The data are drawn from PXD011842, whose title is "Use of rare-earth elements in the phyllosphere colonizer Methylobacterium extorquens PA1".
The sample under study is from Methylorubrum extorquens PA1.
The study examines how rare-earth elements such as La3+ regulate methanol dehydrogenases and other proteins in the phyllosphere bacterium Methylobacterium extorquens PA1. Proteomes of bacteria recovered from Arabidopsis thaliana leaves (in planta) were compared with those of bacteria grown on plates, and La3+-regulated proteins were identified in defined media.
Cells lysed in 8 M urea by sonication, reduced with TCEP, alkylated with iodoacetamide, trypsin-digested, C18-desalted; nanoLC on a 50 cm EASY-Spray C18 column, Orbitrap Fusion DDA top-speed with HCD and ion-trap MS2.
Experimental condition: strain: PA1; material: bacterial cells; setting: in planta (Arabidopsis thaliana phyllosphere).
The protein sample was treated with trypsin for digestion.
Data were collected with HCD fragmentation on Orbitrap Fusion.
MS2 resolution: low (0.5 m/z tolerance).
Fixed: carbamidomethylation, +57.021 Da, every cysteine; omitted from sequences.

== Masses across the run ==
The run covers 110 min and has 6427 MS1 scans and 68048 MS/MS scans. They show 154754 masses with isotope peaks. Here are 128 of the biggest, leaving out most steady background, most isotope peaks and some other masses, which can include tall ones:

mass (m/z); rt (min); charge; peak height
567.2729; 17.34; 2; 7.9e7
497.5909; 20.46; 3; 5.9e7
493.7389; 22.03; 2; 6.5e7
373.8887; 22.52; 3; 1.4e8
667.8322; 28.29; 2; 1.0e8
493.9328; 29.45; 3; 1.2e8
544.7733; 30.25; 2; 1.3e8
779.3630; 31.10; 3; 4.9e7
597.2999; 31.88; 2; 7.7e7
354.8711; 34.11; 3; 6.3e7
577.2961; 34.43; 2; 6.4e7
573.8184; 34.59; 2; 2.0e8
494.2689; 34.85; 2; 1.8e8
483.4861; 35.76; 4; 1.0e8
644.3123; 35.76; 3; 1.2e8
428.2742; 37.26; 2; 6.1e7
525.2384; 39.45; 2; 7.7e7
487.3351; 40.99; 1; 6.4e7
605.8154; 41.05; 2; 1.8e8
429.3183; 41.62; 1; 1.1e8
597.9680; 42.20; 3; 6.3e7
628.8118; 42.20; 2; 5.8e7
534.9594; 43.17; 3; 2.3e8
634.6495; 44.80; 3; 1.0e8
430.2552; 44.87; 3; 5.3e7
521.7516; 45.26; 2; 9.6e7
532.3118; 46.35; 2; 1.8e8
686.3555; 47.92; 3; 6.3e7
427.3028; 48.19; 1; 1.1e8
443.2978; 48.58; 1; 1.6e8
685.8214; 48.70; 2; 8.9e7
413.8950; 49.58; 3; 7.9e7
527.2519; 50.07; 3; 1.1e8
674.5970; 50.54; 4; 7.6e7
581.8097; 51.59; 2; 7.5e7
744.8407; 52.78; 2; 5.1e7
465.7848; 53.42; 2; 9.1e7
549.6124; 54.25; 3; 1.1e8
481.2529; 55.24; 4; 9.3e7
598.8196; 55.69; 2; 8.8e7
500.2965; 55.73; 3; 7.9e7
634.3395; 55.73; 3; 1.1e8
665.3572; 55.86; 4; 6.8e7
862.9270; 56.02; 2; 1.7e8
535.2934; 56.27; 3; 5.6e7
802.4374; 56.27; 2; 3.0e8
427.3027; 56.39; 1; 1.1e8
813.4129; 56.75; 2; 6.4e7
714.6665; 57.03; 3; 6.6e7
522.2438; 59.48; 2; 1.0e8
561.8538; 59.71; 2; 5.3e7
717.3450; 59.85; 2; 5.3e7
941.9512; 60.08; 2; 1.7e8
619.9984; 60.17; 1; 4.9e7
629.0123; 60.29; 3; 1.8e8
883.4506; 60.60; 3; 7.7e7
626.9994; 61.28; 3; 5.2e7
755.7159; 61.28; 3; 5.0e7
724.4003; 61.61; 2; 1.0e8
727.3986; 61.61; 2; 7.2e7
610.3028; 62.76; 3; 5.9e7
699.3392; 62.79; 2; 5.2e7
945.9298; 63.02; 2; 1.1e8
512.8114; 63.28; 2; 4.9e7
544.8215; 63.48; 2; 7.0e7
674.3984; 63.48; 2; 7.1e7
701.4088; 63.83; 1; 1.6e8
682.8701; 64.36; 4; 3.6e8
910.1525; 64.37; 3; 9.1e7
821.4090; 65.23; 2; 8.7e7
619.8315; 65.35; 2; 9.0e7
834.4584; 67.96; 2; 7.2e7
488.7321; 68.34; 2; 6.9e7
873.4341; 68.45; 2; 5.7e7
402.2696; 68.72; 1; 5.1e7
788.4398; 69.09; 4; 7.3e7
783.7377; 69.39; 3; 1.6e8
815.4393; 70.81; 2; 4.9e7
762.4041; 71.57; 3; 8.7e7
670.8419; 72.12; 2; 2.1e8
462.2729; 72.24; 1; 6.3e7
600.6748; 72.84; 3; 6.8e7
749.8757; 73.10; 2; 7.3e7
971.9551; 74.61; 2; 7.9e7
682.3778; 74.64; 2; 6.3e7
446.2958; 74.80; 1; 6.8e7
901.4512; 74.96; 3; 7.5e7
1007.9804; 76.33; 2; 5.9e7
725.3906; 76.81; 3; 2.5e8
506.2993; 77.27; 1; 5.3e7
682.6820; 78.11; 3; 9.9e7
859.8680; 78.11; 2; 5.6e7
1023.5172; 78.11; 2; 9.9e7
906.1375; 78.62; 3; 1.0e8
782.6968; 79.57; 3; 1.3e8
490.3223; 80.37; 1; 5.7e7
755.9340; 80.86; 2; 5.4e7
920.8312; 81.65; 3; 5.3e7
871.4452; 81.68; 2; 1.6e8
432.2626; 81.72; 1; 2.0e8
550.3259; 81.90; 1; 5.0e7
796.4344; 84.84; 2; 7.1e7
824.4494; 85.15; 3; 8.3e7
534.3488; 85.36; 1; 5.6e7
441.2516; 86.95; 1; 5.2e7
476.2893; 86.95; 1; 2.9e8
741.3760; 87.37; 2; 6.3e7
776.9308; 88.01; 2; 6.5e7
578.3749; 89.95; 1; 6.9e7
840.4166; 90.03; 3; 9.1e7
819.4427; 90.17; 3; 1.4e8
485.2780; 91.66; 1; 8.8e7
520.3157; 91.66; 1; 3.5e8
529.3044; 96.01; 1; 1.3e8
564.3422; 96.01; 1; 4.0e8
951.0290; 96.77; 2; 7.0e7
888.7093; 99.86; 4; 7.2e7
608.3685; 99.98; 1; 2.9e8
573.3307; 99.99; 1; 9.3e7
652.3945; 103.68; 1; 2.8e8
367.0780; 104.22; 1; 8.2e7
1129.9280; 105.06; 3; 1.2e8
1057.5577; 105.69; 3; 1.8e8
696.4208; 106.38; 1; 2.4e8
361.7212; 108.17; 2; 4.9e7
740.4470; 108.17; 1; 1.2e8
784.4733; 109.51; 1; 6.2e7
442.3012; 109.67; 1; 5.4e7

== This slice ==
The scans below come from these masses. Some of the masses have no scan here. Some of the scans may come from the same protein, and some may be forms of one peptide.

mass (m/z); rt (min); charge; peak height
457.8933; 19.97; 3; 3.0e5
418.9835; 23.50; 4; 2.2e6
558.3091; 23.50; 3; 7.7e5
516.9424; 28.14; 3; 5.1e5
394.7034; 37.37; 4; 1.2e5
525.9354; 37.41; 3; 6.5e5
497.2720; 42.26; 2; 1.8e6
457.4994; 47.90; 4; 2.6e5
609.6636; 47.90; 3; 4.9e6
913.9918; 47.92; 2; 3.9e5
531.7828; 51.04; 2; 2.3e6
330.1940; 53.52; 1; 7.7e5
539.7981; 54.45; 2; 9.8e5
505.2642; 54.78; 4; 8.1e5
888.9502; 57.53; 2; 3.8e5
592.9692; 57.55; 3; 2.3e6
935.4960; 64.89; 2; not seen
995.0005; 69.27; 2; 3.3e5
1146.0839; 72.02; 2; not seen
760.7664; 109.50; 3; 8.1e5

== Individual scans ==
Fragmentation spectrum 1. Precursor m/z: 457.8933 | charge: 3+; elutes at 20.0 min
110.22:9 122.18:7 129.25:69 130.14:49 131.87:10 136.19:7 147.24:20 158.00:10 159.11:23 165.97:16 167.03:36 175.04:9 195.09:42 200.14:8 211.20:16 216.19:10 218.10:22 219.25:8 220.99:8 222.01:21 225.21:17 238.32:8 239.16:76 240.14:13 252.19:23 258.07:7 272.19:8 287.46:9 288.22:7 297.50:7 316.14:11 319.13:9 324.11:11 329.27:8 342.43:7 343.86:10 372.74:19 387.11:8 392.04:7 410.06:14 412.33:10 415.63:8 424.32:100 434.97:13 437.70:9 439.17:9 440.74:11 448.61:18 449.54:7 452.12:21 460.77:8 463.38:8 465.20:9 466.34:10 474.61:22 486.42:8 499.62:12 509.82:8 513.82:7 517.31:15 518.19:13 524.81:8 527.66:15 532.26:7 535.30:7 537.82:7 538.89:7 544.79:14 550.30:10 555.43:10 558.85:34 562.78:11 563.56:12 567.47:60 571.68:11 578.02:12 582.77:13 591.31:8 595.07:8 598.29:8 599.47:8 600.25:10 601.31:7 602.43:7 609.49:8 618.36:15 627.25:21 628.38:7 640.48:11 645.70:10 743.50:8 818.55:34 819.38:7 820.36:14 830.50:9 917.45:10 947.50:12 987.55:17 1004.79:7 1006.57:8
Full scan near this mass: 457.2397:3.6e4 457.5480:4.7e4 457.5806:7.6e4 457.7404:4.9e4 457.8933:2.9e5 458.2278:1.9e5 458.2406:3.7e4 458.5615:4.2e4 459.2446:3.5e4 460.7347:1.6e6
Ranked matches:
1. THWESLDREAK 0.99
What each peak is: y1 (147.24); y2 (218.10); y5 (618.36); y7 (818.55); y7++ (410.06); y8 (947.50); y8++ (474.61); y9++ (567.47); y10+++ (424.32); b2 (239.16); b9++ (578.02); y1-H2O (129.25); y2-H2O (200.14); y3-H2O (329.27); a2 (211.20); precursor-H2O+++ (452.12); Imm-H (110.22); Imm-W (159.11); y7 iso1 (819.38)

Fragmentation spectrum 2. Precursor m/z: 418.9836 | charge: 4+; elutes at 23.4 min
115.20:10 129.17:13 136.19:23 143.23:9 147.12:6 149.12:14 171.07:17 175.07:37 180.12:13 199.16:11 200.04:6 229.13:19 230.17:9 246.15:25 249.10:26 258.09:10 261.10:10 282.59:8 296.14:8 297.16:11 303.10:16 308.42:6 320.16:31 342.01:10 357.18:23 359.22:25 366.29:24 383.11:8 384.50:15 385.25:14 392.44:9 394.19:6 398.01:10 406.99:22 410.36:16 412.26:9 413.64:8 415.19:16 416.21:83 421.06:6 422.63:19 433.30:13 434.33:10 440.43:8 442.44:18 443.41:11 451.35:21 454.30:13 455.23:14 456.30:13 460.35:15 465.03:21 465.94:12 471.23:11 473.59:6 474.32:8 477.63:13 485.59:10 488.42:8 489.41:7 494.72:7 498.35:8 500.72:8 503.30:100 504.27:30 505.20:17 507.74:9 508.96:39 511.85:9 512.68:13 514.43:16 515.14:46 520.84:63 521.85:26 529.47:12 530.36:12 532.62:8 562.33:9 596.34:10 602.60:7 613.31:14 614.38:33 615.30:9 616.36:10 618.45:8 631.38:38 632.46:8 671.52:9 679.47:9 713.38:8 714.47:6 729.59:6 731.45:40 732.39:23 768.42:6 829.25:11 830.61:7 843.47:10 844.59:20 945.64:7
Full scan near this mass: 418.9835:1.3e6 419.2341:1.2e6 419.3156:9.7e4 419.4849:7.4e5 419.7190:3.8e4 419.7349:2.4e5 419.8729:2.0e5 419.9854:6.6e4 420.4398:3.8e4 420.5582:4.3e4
Ranked matches:
1. IYRPAKDPTQSGLAR 0.99
What each peak is: y1 (175.07); y2 (246.15); y3 (359.22); y4 (416.21); y5 (503.30); y6 (631.38); y14+++ (520.84); b3 (433.30); b4 (530.36); b6 (729.59); b8++ (471.23); y2-NH3 (229.13); y6-H2O (613.31); y8++ or b3-H2O (415.19); Imm-Y (136.19); y5 iso1 (504.27); y6 iso1 (632.46)

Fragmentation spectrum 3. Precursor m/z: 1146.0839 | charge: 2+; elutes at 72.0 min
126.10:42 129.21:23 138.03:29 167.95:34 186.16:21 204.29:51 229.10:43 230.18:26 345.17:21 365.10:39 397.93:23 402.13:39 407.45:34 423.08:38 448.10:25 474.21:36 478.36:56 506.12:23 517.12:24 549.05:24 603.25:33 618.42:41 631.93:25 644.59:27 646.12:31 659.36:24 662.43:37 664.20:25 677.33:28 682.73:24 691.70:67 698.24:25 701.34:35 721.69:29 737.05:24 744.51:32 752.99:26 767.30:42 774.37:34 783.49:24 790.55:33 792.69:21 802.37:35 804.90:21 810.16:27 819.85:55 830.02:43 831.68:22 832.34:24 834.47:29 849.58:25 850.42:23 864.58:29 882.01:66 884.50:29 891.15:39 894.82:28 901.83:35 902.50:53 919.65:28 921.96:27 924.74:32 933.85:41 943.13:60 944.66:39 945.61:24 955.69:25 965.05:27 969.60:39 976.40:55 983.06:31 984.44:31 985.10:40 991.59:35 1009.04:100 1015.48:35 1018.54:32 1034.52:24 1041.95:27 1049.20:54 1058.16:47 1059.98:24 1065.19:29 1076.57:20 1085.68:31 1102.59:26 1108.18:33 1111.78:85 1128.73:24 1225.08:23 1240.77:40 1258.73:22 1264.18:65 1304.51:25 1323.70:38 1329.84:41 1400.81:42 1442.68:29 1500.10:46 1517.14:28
Ranked matches:
1. TQAEYGAAVAASGVALTQAGEAVR 0.98
What each peak is: y3 (345.17); y4 (474.21); y8 (831.68); y9 (944.66); y14 (1329.84); y15 (1400.81); y16 (1500.10); b8 (792.69); b8-H2O (774.37); b12-H2O (1102.59); b16-H2O (1442.68); y10 or b11-H2O (1015.48); y13 or b14-H2O (1258.73)

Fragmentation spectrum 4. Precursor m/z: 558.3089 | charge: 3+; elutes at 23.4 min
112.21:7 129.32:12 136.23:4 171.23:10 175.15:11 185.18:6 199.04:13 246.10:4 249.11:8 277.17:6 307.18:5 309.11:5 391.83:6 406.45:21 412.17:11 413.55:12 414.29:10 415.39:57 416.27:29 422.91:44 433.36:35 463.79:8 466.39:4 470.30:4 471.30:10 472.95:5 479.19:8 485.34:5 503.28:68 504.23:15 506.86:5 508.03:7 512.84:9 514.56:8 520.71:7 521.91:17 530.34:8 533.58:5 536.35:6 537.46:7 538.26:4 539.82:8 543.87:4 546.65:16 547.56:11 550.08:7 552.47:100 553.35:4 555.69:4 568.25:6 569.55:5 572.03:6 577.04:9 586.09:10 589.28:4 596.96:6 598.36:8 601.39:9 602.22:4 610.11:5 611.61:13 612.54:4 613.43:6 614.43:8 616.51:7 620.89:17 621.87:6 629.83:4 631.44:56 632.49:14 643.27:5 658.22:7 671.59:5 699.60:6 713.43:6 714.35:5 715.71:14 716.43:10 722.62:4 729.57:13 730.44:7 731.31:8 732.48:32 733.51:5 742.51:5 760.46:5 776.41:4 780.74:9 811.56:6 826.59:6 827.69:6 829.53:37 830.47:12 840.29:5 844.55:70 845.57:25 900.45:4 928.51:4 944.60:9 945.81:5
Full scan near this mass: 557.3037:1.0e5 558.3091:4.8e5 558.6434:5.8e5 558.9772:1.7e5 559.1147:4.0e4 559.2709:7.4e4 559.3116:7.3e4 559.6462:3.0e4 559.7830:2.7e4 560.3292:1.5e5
Same neutral mass as scan 2, at another charge and at about the same time. Shared peaks include that scan's b3, b4, b6, b8++, y1, y5 and y6.
Ranked matches:
1. IYRPAKDPTQSGLAR 0.99
What each peak is: y1 (175.15); y5 (503.28); y6 (631.44); y7 (732.48); y8 (829.53); y8++ (415.39); y9 (944.60); y9++ (472.95); y14++ (780.74); b2 (277.17); b3 (433.36); b4 (530.34); b5 (601.39); b6 (729.57); b7 (844.55); b7++ (422.91); b8++ (471.30); b9++ (521.91); b10++ (586.09); y5-H2O (485.34); y6-H2O (613.43); y6-NH3 (614.43); y8-H2O++ (406.45); y9-H2O++ (463.79); b9-H2O++ (512.84); b10-H2O++ (577.04); precursor-H2O+++ (552.47); Imm-Y (136.23); y5 iso1 (504.23); b5 iso1 (602.22); y6 iso1 (632.49); b6 iso1 (730.44); y7 iso1 (733.51); y8 iso1 (830.47); b7 iso1 (845.57)

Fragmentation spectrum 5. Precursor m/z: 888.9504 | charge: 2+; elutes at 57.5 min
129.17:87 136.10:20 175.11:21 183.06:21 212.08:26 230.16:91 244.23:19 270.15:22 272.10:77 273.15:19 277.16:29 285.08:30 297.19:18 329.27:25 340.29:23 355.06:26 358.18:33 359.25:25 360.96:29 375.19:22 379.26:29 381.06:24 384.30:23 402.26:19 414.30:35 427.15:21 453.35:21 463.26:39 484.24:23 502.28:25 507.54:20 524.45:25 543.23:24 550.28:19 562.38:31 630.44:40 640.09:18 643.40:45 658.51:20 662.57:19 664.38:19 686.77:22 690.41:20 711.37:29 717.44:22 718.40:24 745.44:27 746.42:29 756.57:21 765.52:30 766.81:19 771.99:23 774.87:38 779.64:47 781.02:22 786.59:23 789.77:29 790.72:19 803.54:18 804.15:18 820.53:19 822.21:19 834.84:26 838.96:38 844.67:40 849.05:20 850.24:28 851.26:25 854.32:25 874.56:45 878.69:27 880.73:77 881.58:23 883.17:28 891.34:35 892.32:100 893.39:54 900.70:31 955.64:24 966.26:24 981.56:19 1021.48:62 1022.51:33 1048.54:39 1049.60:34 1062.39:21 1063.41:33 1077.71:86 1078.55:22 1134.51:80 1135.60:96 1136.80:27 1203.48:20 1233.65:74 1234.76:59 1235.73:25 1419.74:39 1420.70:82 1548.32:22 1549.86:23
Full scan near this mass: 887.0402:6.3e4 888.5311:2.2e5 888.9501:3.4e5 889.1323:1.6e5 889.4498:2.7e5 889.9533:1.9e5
Ranked matches:
1. TKQWVLEFDQTEPR 0.99
What each peak is: y1 (175.11); y2 (272.10); y4 (502.28); y5 (630.44); y6 (745.44); y7 (892.32); y8 (1021.48); y9 (1134.51); y10 (1233.65); y11 (1419.74); y12++ (774.87); b2 (230.16); b3 (358.18); b5 (643.40); b6 (756.57); y4-H2O (484.24); b2-H2O (212.08); b3-H2O (340.29); y7 iso1 (893.39); y8 iso1 (1022.51); y10 iso1 (1234.76)

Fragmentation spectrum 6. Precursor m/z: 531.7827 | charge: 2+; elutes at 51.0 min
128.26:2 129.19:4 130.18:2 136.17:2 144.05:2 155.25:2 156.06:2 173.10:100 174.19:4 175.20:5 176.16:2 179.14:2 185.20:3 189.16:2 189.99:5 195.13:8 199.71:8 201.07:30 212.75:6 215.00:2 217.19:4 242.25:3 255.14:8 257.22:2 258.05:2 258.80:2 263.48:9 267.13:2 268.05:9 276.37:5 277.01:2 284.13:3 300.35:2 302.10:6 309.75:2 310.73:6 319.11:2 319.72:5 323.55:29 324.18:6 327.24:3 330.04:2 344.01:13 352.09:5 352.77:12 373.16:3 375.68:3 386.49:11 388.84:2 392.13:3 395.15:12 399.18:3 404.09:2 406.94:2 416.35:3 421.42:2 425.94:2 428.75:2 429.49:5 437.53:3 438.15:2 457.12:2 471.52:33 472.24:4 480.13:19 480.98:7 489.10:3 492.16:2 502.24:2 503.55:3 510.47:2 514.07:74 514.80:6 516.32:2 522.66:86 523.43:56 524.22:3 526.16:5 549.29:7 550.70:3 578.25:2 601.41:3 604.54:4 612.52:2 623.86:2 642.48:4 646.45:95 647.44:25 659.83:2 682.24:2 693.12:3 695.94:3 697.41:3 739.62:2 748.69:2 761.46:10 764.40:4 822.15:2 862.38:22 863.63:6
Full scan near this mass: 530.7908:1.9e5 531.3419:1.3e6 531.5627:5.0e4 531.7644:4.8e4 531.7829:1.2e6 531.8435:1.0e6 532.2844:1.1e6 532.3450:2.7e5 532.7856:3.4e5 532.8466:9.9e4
Ranked matches:
1. SITDPGAFVR 0.99
What each peak is: y1 (175.20); y4 (492.16); y5 (549.29); y6 (646.45); y6++ (323.55); y7 (761.46); y8 (862.38); b2 (201.07); b3 (302.10); b5 (514.07); b3-H2O (284.13); b4-H2O (399.18); a2 (173.10); precursor-H2O++ (522.66); y6 iso1 (647.44)

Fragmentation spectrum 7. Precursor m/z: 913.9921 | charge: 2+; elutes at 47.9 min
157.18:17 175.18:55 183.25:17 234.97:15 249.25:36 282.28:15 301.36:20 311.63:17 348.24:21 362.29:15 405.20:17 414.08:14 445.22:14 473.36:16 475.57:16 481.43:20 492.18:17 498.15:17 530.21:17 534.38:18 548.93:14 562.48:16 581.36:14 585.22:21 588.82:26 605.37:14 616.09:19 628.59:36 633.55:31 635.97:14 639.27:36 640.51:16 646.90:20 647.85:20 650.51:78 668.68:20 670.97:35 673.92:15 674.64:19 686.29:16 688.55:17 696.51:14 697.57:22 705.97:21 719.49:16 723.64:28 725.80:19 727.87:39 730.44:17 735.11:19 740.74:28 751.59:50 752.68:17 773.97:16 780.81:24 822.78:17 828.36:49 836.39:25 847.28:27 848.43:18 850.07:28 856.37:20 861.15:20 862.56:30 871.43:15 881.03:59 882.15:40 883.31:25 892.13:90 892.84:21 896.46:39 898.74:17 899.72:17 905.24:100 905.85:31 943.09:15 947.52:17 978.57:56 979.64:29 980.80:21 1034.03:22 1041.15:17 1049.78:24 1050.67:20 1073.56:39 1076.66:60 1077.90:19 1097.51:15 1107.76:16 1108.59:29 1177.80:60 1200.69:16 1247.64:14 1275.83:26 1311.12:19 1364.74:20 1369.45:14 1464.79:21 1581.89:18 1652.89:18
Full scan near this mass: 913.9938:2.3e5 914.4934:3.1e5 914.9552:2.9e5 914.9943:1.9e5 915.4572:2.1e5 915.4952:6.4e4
Ranked matches:
1. ASGIAYRVEETPPPIAR 0.98
What each peak is: y1 (175.18); y6 (650.51); y7 (751.59); y10 (1108.59); b7 (719.49); b9 (947.52); b10 (1076.66); b11 (1177.80); b15 (1581.89); b16 (1652.89); y1-H2O (157.18); y8-H2O (862.56); a4 (301.36); precursor-H2O++ (905.24); y7 iso1 (752.68)

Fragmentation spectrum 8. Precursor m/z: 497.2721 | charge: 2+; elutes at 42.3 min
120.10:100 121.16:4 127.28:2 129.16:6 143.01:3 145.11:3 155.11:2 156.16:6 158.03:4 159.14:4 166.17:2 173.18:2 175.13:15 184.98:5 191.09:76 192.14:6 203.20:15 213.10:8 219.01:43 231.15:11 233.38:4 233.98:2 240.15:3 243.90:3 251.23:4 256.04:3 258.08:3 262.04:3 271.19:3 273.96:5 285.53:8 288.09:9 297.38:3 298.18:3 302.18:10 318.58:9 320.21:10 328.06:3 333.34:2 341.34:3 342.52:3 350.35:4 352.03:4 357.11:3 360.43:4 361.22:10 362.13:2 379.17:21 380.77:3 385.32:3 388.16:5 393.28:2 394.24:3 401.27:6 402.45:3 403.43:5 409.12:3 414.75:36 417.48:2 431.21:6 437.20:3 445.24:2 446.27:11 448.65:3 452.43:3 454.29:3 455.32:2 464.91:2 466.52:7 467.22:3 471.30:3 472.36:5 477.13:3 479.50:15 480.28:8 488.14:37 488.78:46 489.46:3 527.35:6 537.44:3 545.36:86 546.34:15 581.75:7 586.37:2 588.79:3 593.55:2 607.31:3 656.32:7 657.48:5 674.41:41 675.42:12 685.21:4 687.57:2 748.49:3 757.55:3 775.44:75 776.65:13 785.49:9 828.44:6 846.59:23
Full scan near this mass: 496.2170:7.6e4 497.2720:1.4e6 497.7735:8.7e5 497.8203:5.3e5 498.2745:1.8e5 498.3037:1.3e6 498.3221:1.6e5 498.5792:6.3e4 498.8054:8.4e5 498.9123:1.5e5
Ranked matches:
1. FATEGSLIR 0.99
What each peak is: y1 (175.13); y2 (288.09); y3 (401.27); y5 (545.36); y6 (674.41); y7 (775.44); y8 (846.59); b2 (219.01); b3 (320.21); y5-H2O (527.35); y8-H2O (828.44); b3-H2O (302.18); b4-H2O (431.21); a2 (191.09); y5 iso1 (546.34); y6 iso1 (675.42)

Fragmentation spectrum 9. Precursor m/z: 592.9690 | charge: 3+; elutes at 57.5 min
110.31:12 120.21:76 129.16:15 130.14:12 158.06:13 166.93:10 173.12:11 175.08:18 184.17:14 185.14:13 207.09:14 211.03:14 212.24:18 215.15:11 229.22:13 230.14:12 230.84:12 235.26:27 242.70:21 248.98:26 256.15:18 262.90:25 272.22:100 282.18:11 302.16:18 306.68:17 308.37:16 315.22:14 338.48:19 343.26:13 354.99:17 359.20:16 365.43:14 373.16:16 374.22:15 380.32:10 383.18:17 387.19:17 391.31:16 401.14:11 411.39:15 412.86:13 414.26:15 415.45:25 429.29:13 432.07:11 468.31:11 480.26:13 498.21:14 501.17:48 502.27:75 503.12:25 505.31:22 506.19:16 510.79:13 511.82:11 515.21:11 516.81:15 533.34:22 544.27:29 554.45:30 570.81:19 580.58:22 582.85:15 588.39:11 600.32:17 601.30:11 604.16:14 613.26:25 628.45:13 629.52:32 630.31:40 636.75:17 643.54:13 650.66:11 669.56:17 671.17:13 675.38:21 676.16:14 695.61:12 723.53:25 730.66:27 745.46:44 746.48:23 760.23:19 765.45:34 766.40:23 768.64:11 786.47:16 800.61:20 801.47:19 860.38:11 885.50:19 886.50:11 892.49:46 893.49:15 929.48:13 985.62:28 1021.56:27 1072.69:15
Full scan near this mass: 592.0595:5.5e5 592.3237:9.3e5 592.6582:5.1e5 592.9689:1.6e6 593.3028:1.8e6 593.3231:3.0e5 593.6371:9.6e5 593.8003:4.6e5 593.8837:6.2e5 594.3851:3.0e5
The same neutral mass as scan 5, at another charge and at about the same time. Recurring here: that scan's b5, y1, y2, y4, y5, y6, y7 and y8.
Ranked matches:
1. TKQWVLEFDQTEPR 0.99
What each peak is: y1 (175.08); y2 (272.22); y3 (401.14); y4 (502.27); y5 (630.31); y6 (745.46); y7 (892.49); y8 (1021.56); b4 (544.27); b5 (643.54); b7 (885.50); b8++ (516.81); y12-H2O++ (765.45); b10-H2O++ (629.52); Imm-F (120.21); y4 iso1 (503.12); y6 iso1 (746.48); b7 iso1 (886.50); y7 iso1 (893.49)

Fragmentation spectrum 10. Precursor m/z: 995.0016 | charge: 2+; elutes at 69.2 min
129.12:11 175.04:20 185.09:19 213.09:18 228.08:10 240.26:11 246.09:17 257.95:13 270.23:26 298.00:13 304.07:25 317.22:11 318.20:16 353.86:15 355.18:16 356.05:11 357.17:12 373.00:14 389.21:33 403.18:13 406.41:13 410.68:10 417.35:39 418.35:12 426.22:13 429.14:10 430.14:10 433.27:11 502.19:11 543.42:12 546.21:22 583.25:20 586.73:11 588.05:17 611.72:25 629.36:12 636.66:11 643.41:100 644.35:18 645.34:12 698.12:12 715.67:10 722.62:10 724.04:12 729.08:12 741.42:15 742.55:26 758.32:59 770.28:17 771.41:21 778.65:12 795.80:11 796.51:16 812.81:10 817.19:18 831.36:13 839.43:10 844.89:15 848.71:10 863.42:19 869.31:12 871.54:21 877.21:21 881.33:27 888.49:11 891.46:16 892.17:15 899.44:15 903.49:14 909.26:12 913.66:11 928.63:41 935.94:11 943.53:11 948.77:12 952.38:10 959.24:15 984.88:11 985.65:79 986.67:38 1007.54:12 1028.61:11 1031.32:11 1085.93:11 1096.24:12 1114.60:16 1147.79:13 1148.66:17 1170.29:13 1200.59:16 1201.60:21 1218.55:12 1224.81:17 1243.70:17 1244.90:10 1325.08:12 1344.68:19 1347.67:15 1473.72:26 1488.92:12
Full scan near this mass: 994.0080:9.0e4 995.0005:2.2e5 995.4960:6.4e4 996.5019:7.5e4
Ranked matches:
1. VIGFVETEEGGIDPASAAAR 0.99
What each peak is: y1 (175.04); y2 (246.09); y3 (317.22); y6 (546.21); y7 (643.41); y8 (758.32); y9 (871.54); y10 (928.63); y11 (985.65); y12 (1114.60); y13 (1243.70); y14 (1344.68); y15 (1473.72); b2 (213.09); b3 (270.23); b4 (417.35); y8-NH3 (741.42); a2 (185.09); a4 (389.21); b4 iso1 (418.35); y7 iso1 (644.35); y11 iso1 (986.67); y13 iso1 (1244.90)

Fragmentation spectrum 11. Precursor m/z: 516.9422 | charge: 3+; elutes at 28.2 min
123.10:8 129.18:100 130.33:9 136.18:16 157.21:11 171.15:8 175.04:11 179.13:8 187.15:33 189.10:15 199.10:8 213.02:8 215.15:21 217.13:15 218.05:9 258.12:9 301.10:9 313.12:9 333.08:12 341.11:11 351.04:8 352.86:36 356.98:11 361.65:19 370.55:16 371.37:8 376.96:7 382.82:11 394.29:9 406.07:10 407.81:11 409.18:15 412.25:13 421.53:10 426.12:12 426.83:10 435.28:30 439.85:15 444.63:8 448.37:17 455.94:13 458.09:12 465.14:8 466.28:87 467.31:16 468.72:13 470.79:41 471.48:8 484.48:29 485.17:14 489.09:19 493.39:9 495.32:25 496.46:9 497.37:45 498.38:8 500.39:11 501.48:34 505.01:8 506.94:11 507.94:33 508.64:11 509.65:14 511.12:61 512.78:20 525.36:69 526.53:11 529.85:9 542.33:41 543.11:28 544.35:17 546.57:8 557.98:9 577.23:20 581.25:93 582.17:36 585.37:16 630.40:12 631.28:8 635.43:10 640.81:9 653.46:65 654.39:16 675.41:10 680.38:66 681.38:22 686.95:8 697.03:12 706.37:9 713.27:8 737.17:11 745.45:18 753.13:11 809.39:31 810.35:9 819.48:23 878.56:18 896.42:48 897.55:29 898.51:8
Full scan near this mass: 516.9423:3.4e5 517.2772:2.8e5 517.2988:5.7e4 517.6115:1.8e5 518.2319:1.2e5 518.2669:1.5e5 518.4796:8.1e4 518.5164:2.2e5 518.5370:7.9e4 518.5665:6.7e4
Ranked matches:
1. RPASLKSEVDGFSR 0.99
What each peak is: y3 (409.18); y4 (466.28); y5 (581.25); y6 (680.38); y7 (809.39); y8 (896.42); y9++ (512.78); y13++ (697.03); b4 (412.25); b5 (525.36); b6 (653.46); b8++ (435.28); b10++ (542.33); b4-H2O (394.29); a1 (129.18); b6-H2O or b12-H2O++ (635.43); precursor-H2O+++ (511.12); y4 iso1 (467.31); b5 iso1 (526.53); y5 iso1 (582.17); b6 iso1 (654.39); y6 iso1 (681.38); y7 iso1 (810.35); y8 iso1 (897.55)

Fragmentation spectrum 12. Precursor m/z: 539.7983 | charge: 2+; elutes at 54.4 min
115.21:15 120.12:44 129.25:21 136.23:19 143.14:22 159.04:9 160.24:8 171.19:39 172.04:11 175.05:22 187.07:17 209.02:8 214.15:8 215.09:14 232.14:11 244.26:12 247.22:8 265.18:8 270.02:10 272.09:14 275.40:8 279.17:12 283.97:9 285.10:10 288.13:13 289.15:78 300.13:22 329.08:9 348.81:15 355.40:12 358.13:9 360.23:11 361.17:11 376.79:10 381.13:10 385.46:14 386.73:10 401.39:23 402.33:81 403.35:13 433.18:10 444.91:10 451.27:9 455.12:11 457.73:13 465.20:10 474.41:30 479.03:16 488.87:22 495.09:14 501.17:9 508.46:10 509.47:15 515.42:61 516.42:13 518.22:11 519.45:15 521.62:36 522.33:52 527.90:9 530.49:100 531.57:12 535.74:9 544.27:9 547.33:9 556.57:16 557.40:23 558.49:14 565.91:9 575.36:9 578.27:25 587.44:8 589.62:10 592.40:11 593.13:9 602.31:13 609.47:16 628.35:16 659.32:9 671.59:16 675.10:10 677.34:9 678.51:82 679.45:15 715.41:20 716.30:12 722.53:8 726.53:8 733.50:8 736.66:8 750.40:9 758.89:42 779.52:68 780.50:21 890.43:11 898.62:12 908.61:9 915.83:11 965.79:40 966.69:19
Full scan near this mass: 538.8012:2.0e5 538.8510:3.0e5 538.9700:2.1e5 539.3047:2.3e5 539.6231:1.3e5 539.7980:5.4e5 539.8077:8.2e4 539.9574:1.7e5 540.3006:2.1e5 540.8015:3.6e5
Ranked matches:
1. LGETYLLGGR 0.99
What each peak is: y1 (175.05); y2 (232.14); y3 (289.15); y4 (402.33); y5 (515.42); y6 (678.51); y7 (779.52); y8 (908.61); y9 (965.79); b2 (171.19); b3 (300.13); b4 (401.39); b6 (677.34); b6-H2O (659.32); a2 (143.14); precursor-H2O++ (530.49); Imm-Y (136.23); y4 iso1 (403.35); y5 iso1 (516.42); y6 iso1 (679.45); y7 iso1 (780.50); y9 iso1 (966.69)

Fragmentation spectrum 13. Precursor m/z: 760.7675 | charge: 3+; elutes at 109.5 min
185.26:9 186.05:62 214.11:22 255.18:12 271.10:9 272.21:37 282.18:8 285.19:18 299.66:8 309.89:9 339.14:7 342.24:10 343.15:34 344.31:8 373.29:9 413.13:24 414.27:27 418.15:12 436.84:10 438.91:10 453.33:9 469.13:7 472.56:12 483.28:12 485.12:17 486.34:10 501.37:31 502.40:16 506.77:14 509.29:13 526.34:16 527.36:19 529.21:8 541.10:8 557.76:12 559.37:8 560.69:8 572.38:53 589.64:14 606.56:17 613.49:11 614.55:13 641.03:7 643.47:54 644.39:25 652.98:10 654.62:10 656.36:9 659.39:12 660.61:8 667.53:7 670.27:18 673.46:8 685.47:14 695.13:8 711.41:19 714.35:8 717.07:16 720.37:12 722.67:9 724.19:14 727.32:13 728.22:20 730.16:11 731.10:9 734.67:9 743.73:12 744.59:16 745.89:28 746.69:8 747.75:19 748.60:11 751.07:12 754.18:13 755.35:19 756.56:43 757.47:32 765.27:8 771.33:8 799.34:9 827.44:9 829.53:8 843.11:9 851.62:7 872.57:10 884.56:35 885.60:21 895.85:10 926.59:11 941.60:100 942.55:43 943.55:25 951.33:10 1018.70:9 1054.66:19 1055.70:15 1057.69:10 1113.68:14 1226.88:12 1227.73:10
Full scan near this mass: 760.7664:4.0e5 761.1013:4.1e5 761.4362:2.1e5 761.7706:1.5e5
Ranked matches:
1. NVAGALFAGAALGLIGGAIAASAAPR 0.99
What each peak is: y2 (272.21); y3 (343.15); y4 (414.27); y5 (501.37); y6 (572.38); y7 (643.47); y8 (756.56); y9 (827.44); y10 (884.56); y11 (941.60); y12 (1054.66); b2 (214.11); b3 (285.19); b4 (342.24); b6 (526.34); b7 (673.46); b10 (872.57); b13 (1113.68); y2-NH3 (255.18); y5-H2O (483.28); b6-NH3 (509.29); b7-NH3 (656.36); a2 (186.05); y7 iso1 (644.39); y10 iso1 (885.60); y11 iso1 (942.55); y12 iso1 (1055.70)

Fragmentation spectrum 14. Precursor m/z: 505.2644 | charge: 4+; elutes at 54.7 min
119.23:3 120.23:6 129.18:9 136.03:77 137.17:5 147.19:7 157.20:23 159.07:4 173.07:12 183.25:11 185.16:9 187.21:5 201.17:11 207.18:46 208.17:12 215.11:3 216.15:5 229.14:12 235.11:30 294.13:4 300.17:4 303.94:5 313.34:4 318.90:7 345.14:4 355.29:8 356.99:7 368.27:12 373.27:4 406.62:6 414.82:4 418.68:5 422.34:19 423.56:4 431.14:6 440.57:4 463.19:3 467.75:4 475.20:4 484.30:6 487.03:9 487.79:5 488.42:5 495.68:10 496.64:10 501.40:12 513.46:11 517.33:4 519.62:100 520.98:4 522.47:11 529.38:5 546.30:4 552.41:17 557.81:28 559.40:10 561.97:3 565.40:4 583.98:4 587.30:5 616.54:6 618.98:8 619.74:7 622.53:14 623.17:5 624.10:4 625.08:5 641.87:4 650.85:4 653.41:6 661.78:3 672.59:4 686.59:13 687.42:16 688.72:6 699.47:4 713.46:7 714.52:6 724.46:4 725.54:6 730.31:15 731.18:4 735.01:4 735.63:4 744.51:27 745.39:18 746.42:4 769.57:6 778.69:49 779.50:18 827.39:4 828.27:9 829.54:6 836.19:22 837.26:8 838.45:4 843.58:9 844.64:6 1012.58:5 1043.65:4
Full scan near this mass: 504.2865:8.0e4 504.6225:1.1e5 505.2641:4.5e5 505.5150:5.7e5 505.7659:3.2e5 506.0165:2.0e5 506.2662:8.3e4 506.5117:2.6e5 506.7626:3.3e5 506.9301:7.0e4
Ranked matches:
1. YAIDPSKAEAEVGWRPTK 0.99
What each peak is: y1 (147.19); y3 (345.14); y3++ (173.07); y4 (501.40); y5 (687.42); y6 (744.51); y7 (843.58); y7++ (422.34); y9 (1043.65); y9++ (522.47); y11++ (622.53); y12++ (686.59); y13++ (730.31); y14++ (778.69); y14+++ (519.62); y15++ (836.19); y15+++ (557.81); b2 (235.11); b4 (463.19); y1-H2O (129.18); a2 (207.18); y8++ or y13+++ (487.03); y9-H2O++ or y14-H2O+++ (513.46); Imm-Y (136.03); Imm-W (159.07); y7 iso1 (844.64)

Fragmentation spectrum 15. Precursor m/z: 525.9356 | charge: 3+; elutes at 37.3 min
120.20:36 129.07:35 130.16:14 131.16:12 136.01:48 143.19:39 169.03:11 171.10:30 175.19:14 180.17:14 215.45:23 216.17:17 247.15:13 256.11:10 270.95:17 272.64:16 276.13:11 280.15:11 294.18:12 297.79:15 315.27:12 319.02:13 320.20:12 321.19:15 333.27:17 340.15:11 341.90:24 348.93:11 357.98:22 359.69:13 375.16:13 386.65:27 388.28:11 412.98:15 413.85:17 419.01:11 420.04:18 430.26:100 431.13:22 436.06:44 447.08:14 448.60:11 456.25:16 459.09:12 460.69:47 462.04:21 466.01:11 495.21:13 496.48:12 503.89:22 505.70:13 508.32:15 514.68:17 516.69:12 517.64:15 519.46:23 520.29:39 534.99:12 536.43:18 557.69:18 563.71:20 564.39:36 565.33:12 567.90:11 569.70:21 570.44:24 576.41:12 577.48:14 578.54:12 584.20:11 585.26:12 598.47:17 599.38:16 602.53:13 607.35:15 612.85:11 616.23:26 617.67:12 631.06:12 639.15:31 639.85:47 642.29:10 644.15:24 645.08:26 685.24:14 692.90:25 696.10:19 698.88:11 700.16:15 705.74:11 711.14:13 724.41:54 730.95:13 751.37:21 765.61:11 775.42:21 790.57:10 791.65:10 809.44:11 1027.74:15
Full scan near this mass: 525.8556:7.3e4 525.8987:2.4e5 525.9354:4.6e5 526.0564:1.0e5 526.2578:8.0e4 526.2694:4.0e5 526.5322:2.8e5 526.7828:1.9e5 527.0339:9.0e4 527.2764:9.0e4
Ranked matches:
1. KGLSYSDNFKFNR 0.99
What each peak is: y1 (175.19); y3 (436.06); y4 (564.39); y10++ (639.15); y11++ (696.10); y12++ (724.41); b6++ (319.02); b7 (751.37); b11+++ (430.26); precursor-H2O+++ (520.29); Imm-F (120.20); Imm-Y (136.01); y4 iso1 (565.33)

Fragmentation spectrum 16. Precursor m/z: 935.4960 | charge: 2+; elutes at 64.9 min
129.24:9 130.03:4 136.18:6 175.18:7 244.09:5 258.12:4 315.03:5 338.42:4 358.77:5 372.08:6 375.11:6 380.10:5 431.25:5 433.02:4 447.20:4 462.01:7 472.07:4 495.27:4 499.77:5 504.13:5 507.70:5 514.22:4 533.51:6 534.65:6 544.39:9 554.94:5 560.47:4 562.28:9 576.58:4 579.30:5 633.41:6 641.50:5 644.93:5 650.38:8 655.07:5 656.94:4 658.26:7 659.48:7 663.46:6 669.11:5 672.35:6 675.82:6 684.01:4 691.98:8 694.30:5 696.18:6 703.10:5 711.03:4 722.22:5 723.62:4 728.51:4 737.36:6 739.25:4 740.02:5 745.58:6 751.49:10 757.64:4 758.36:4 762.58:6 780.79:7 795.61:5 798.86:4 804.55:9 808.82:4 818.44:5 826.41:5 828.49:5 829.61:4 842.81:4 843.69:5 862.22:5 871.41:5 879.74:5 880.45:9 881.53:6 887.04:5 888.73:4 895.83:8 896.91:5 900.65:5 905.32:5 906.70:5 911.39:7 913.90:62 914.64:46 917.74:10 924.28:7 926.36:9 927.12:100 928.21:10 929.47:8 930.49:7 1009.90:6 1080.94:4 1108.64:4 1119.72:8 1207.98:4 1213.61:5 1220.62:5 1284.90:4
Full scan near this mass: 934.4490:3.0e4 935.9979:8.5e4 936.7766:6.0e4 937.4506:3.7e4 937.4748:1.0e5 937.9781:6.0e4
Relative to scan 7, the neutral mass is about 43.01 Da heavier. Recurring here: that scan's y1, y6, y7 and y10. Shifted by that mass: scan 7's b10 to 1119.72, b11 to 1220.62.
Ranked matches:
1. (+43.01)-ASGIAYRVEETPPPIAR 0.55
What each peak is: y1 (175.18); y6 (650.38); y7 (751.49); y8 (880.45); y10 (1108.64); b4 (372.08); b10 (1119.72); b11 (1220.62); precursor-H2O++ (926.36); Imm-Y (136.18)

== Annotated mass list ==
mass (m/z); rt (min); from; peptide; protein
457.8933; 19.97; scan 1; THWESLDREAK; rffG
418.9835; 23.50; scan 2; IYRPAKDPTQSGLAR; ETC complex I subunit (A0A1S1P4B8)
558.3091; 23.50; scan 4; IYRPAKDPTQSGLAR; ETC complex I subunit (A0A1S1P4B8)
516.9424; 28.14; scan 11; RPASLKSEVDGFSR; Porin (A0A1S1PAV4)
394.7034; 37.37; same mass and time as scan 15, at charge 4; KGLSYSDNFKFNR; ETC complex I subunit (A0A1S1P4B8)
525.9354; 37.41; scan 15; KGLSYSDNFKFNR; ETC complex I subunit (A0A1S1P4B8)
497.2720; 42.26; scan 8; FATEGSLIR; Porin (A0A1S1PAV4)
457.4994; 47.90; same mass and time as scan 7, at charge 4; ASGIAYRVEETPPPIAR; ETC complex I subunit (A0A1S1P4B8)
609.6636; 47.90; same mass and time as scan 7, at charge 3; ASGIAYRVEETPPPIAR; ETC complex I subunit (A0A1S1P4B8)
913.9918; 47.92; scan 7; ASGIAYRVEETPPPIAR; ETC complex I subunit (A0A1S1P4B8)
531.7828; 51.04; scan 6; SITDPGAFVR; rffG
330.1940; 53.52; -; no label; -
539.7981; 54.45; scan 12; LGETYLLGGR; rffG
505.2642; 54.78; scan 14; YAIDPSKAEAEVGWRPTK; rffG
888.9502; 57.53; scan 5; TKQWVLEFDQTEPR; ETC complex I subunit (A0A1S1P4B8)
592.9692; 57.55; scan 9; TKQWVLEFDQTEPR; ETC complex I subunit (A0A1S1P4B8)
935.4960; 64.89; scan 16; (+43.01)-ASGIAYRVEETPPPIAR (uncertain); ETC complex I subunit (A0A1S1P4B8), if the peptide is right
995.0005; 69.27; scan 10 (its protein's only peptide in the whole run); VIGFVETEEGGIDPASAAAR; nnrD (rests on one peptide)
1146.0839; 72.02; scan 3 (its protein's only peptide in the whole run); TQAEYGAAVAASGVALTQAGEAVR; Uncharacterized protein (A0A2N9AY52) (rests on one peptide)
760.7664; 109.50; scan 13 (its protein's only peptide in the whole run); NVAGALFAGAALGLIGGAIAASAAPR; Transmembrane protein (A0AAX3WGZ8) (rests on one peptide)

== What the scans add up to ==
- Scans 1, 6, 12 and 14: 4 peptides of dTDP-glucose 4,6-dehydratase (rffG, A0A2N9ARY7, Methylorubrum extorquens). These scans cover residues 89-98, 113-123, 243-252 and 295-312 of its 352 residues.
- Scans 2, 4, 5, 7, 9 and 15: 4 peptides of ETC complex I subunit (BK022_03090, A0A1S1P4B8, Methylorubrum extorquens). These scans cover residues 6-34 and 68-97 of its 103 residues. Scan 16 may belong here too.
- Scans 8 and 11: 2 peptides of Porin (BK022_07900, A0A1S1PAV4, Methylorubrum extorquens). These scans cover residues 78-91 and 267-275 of its 285 residues.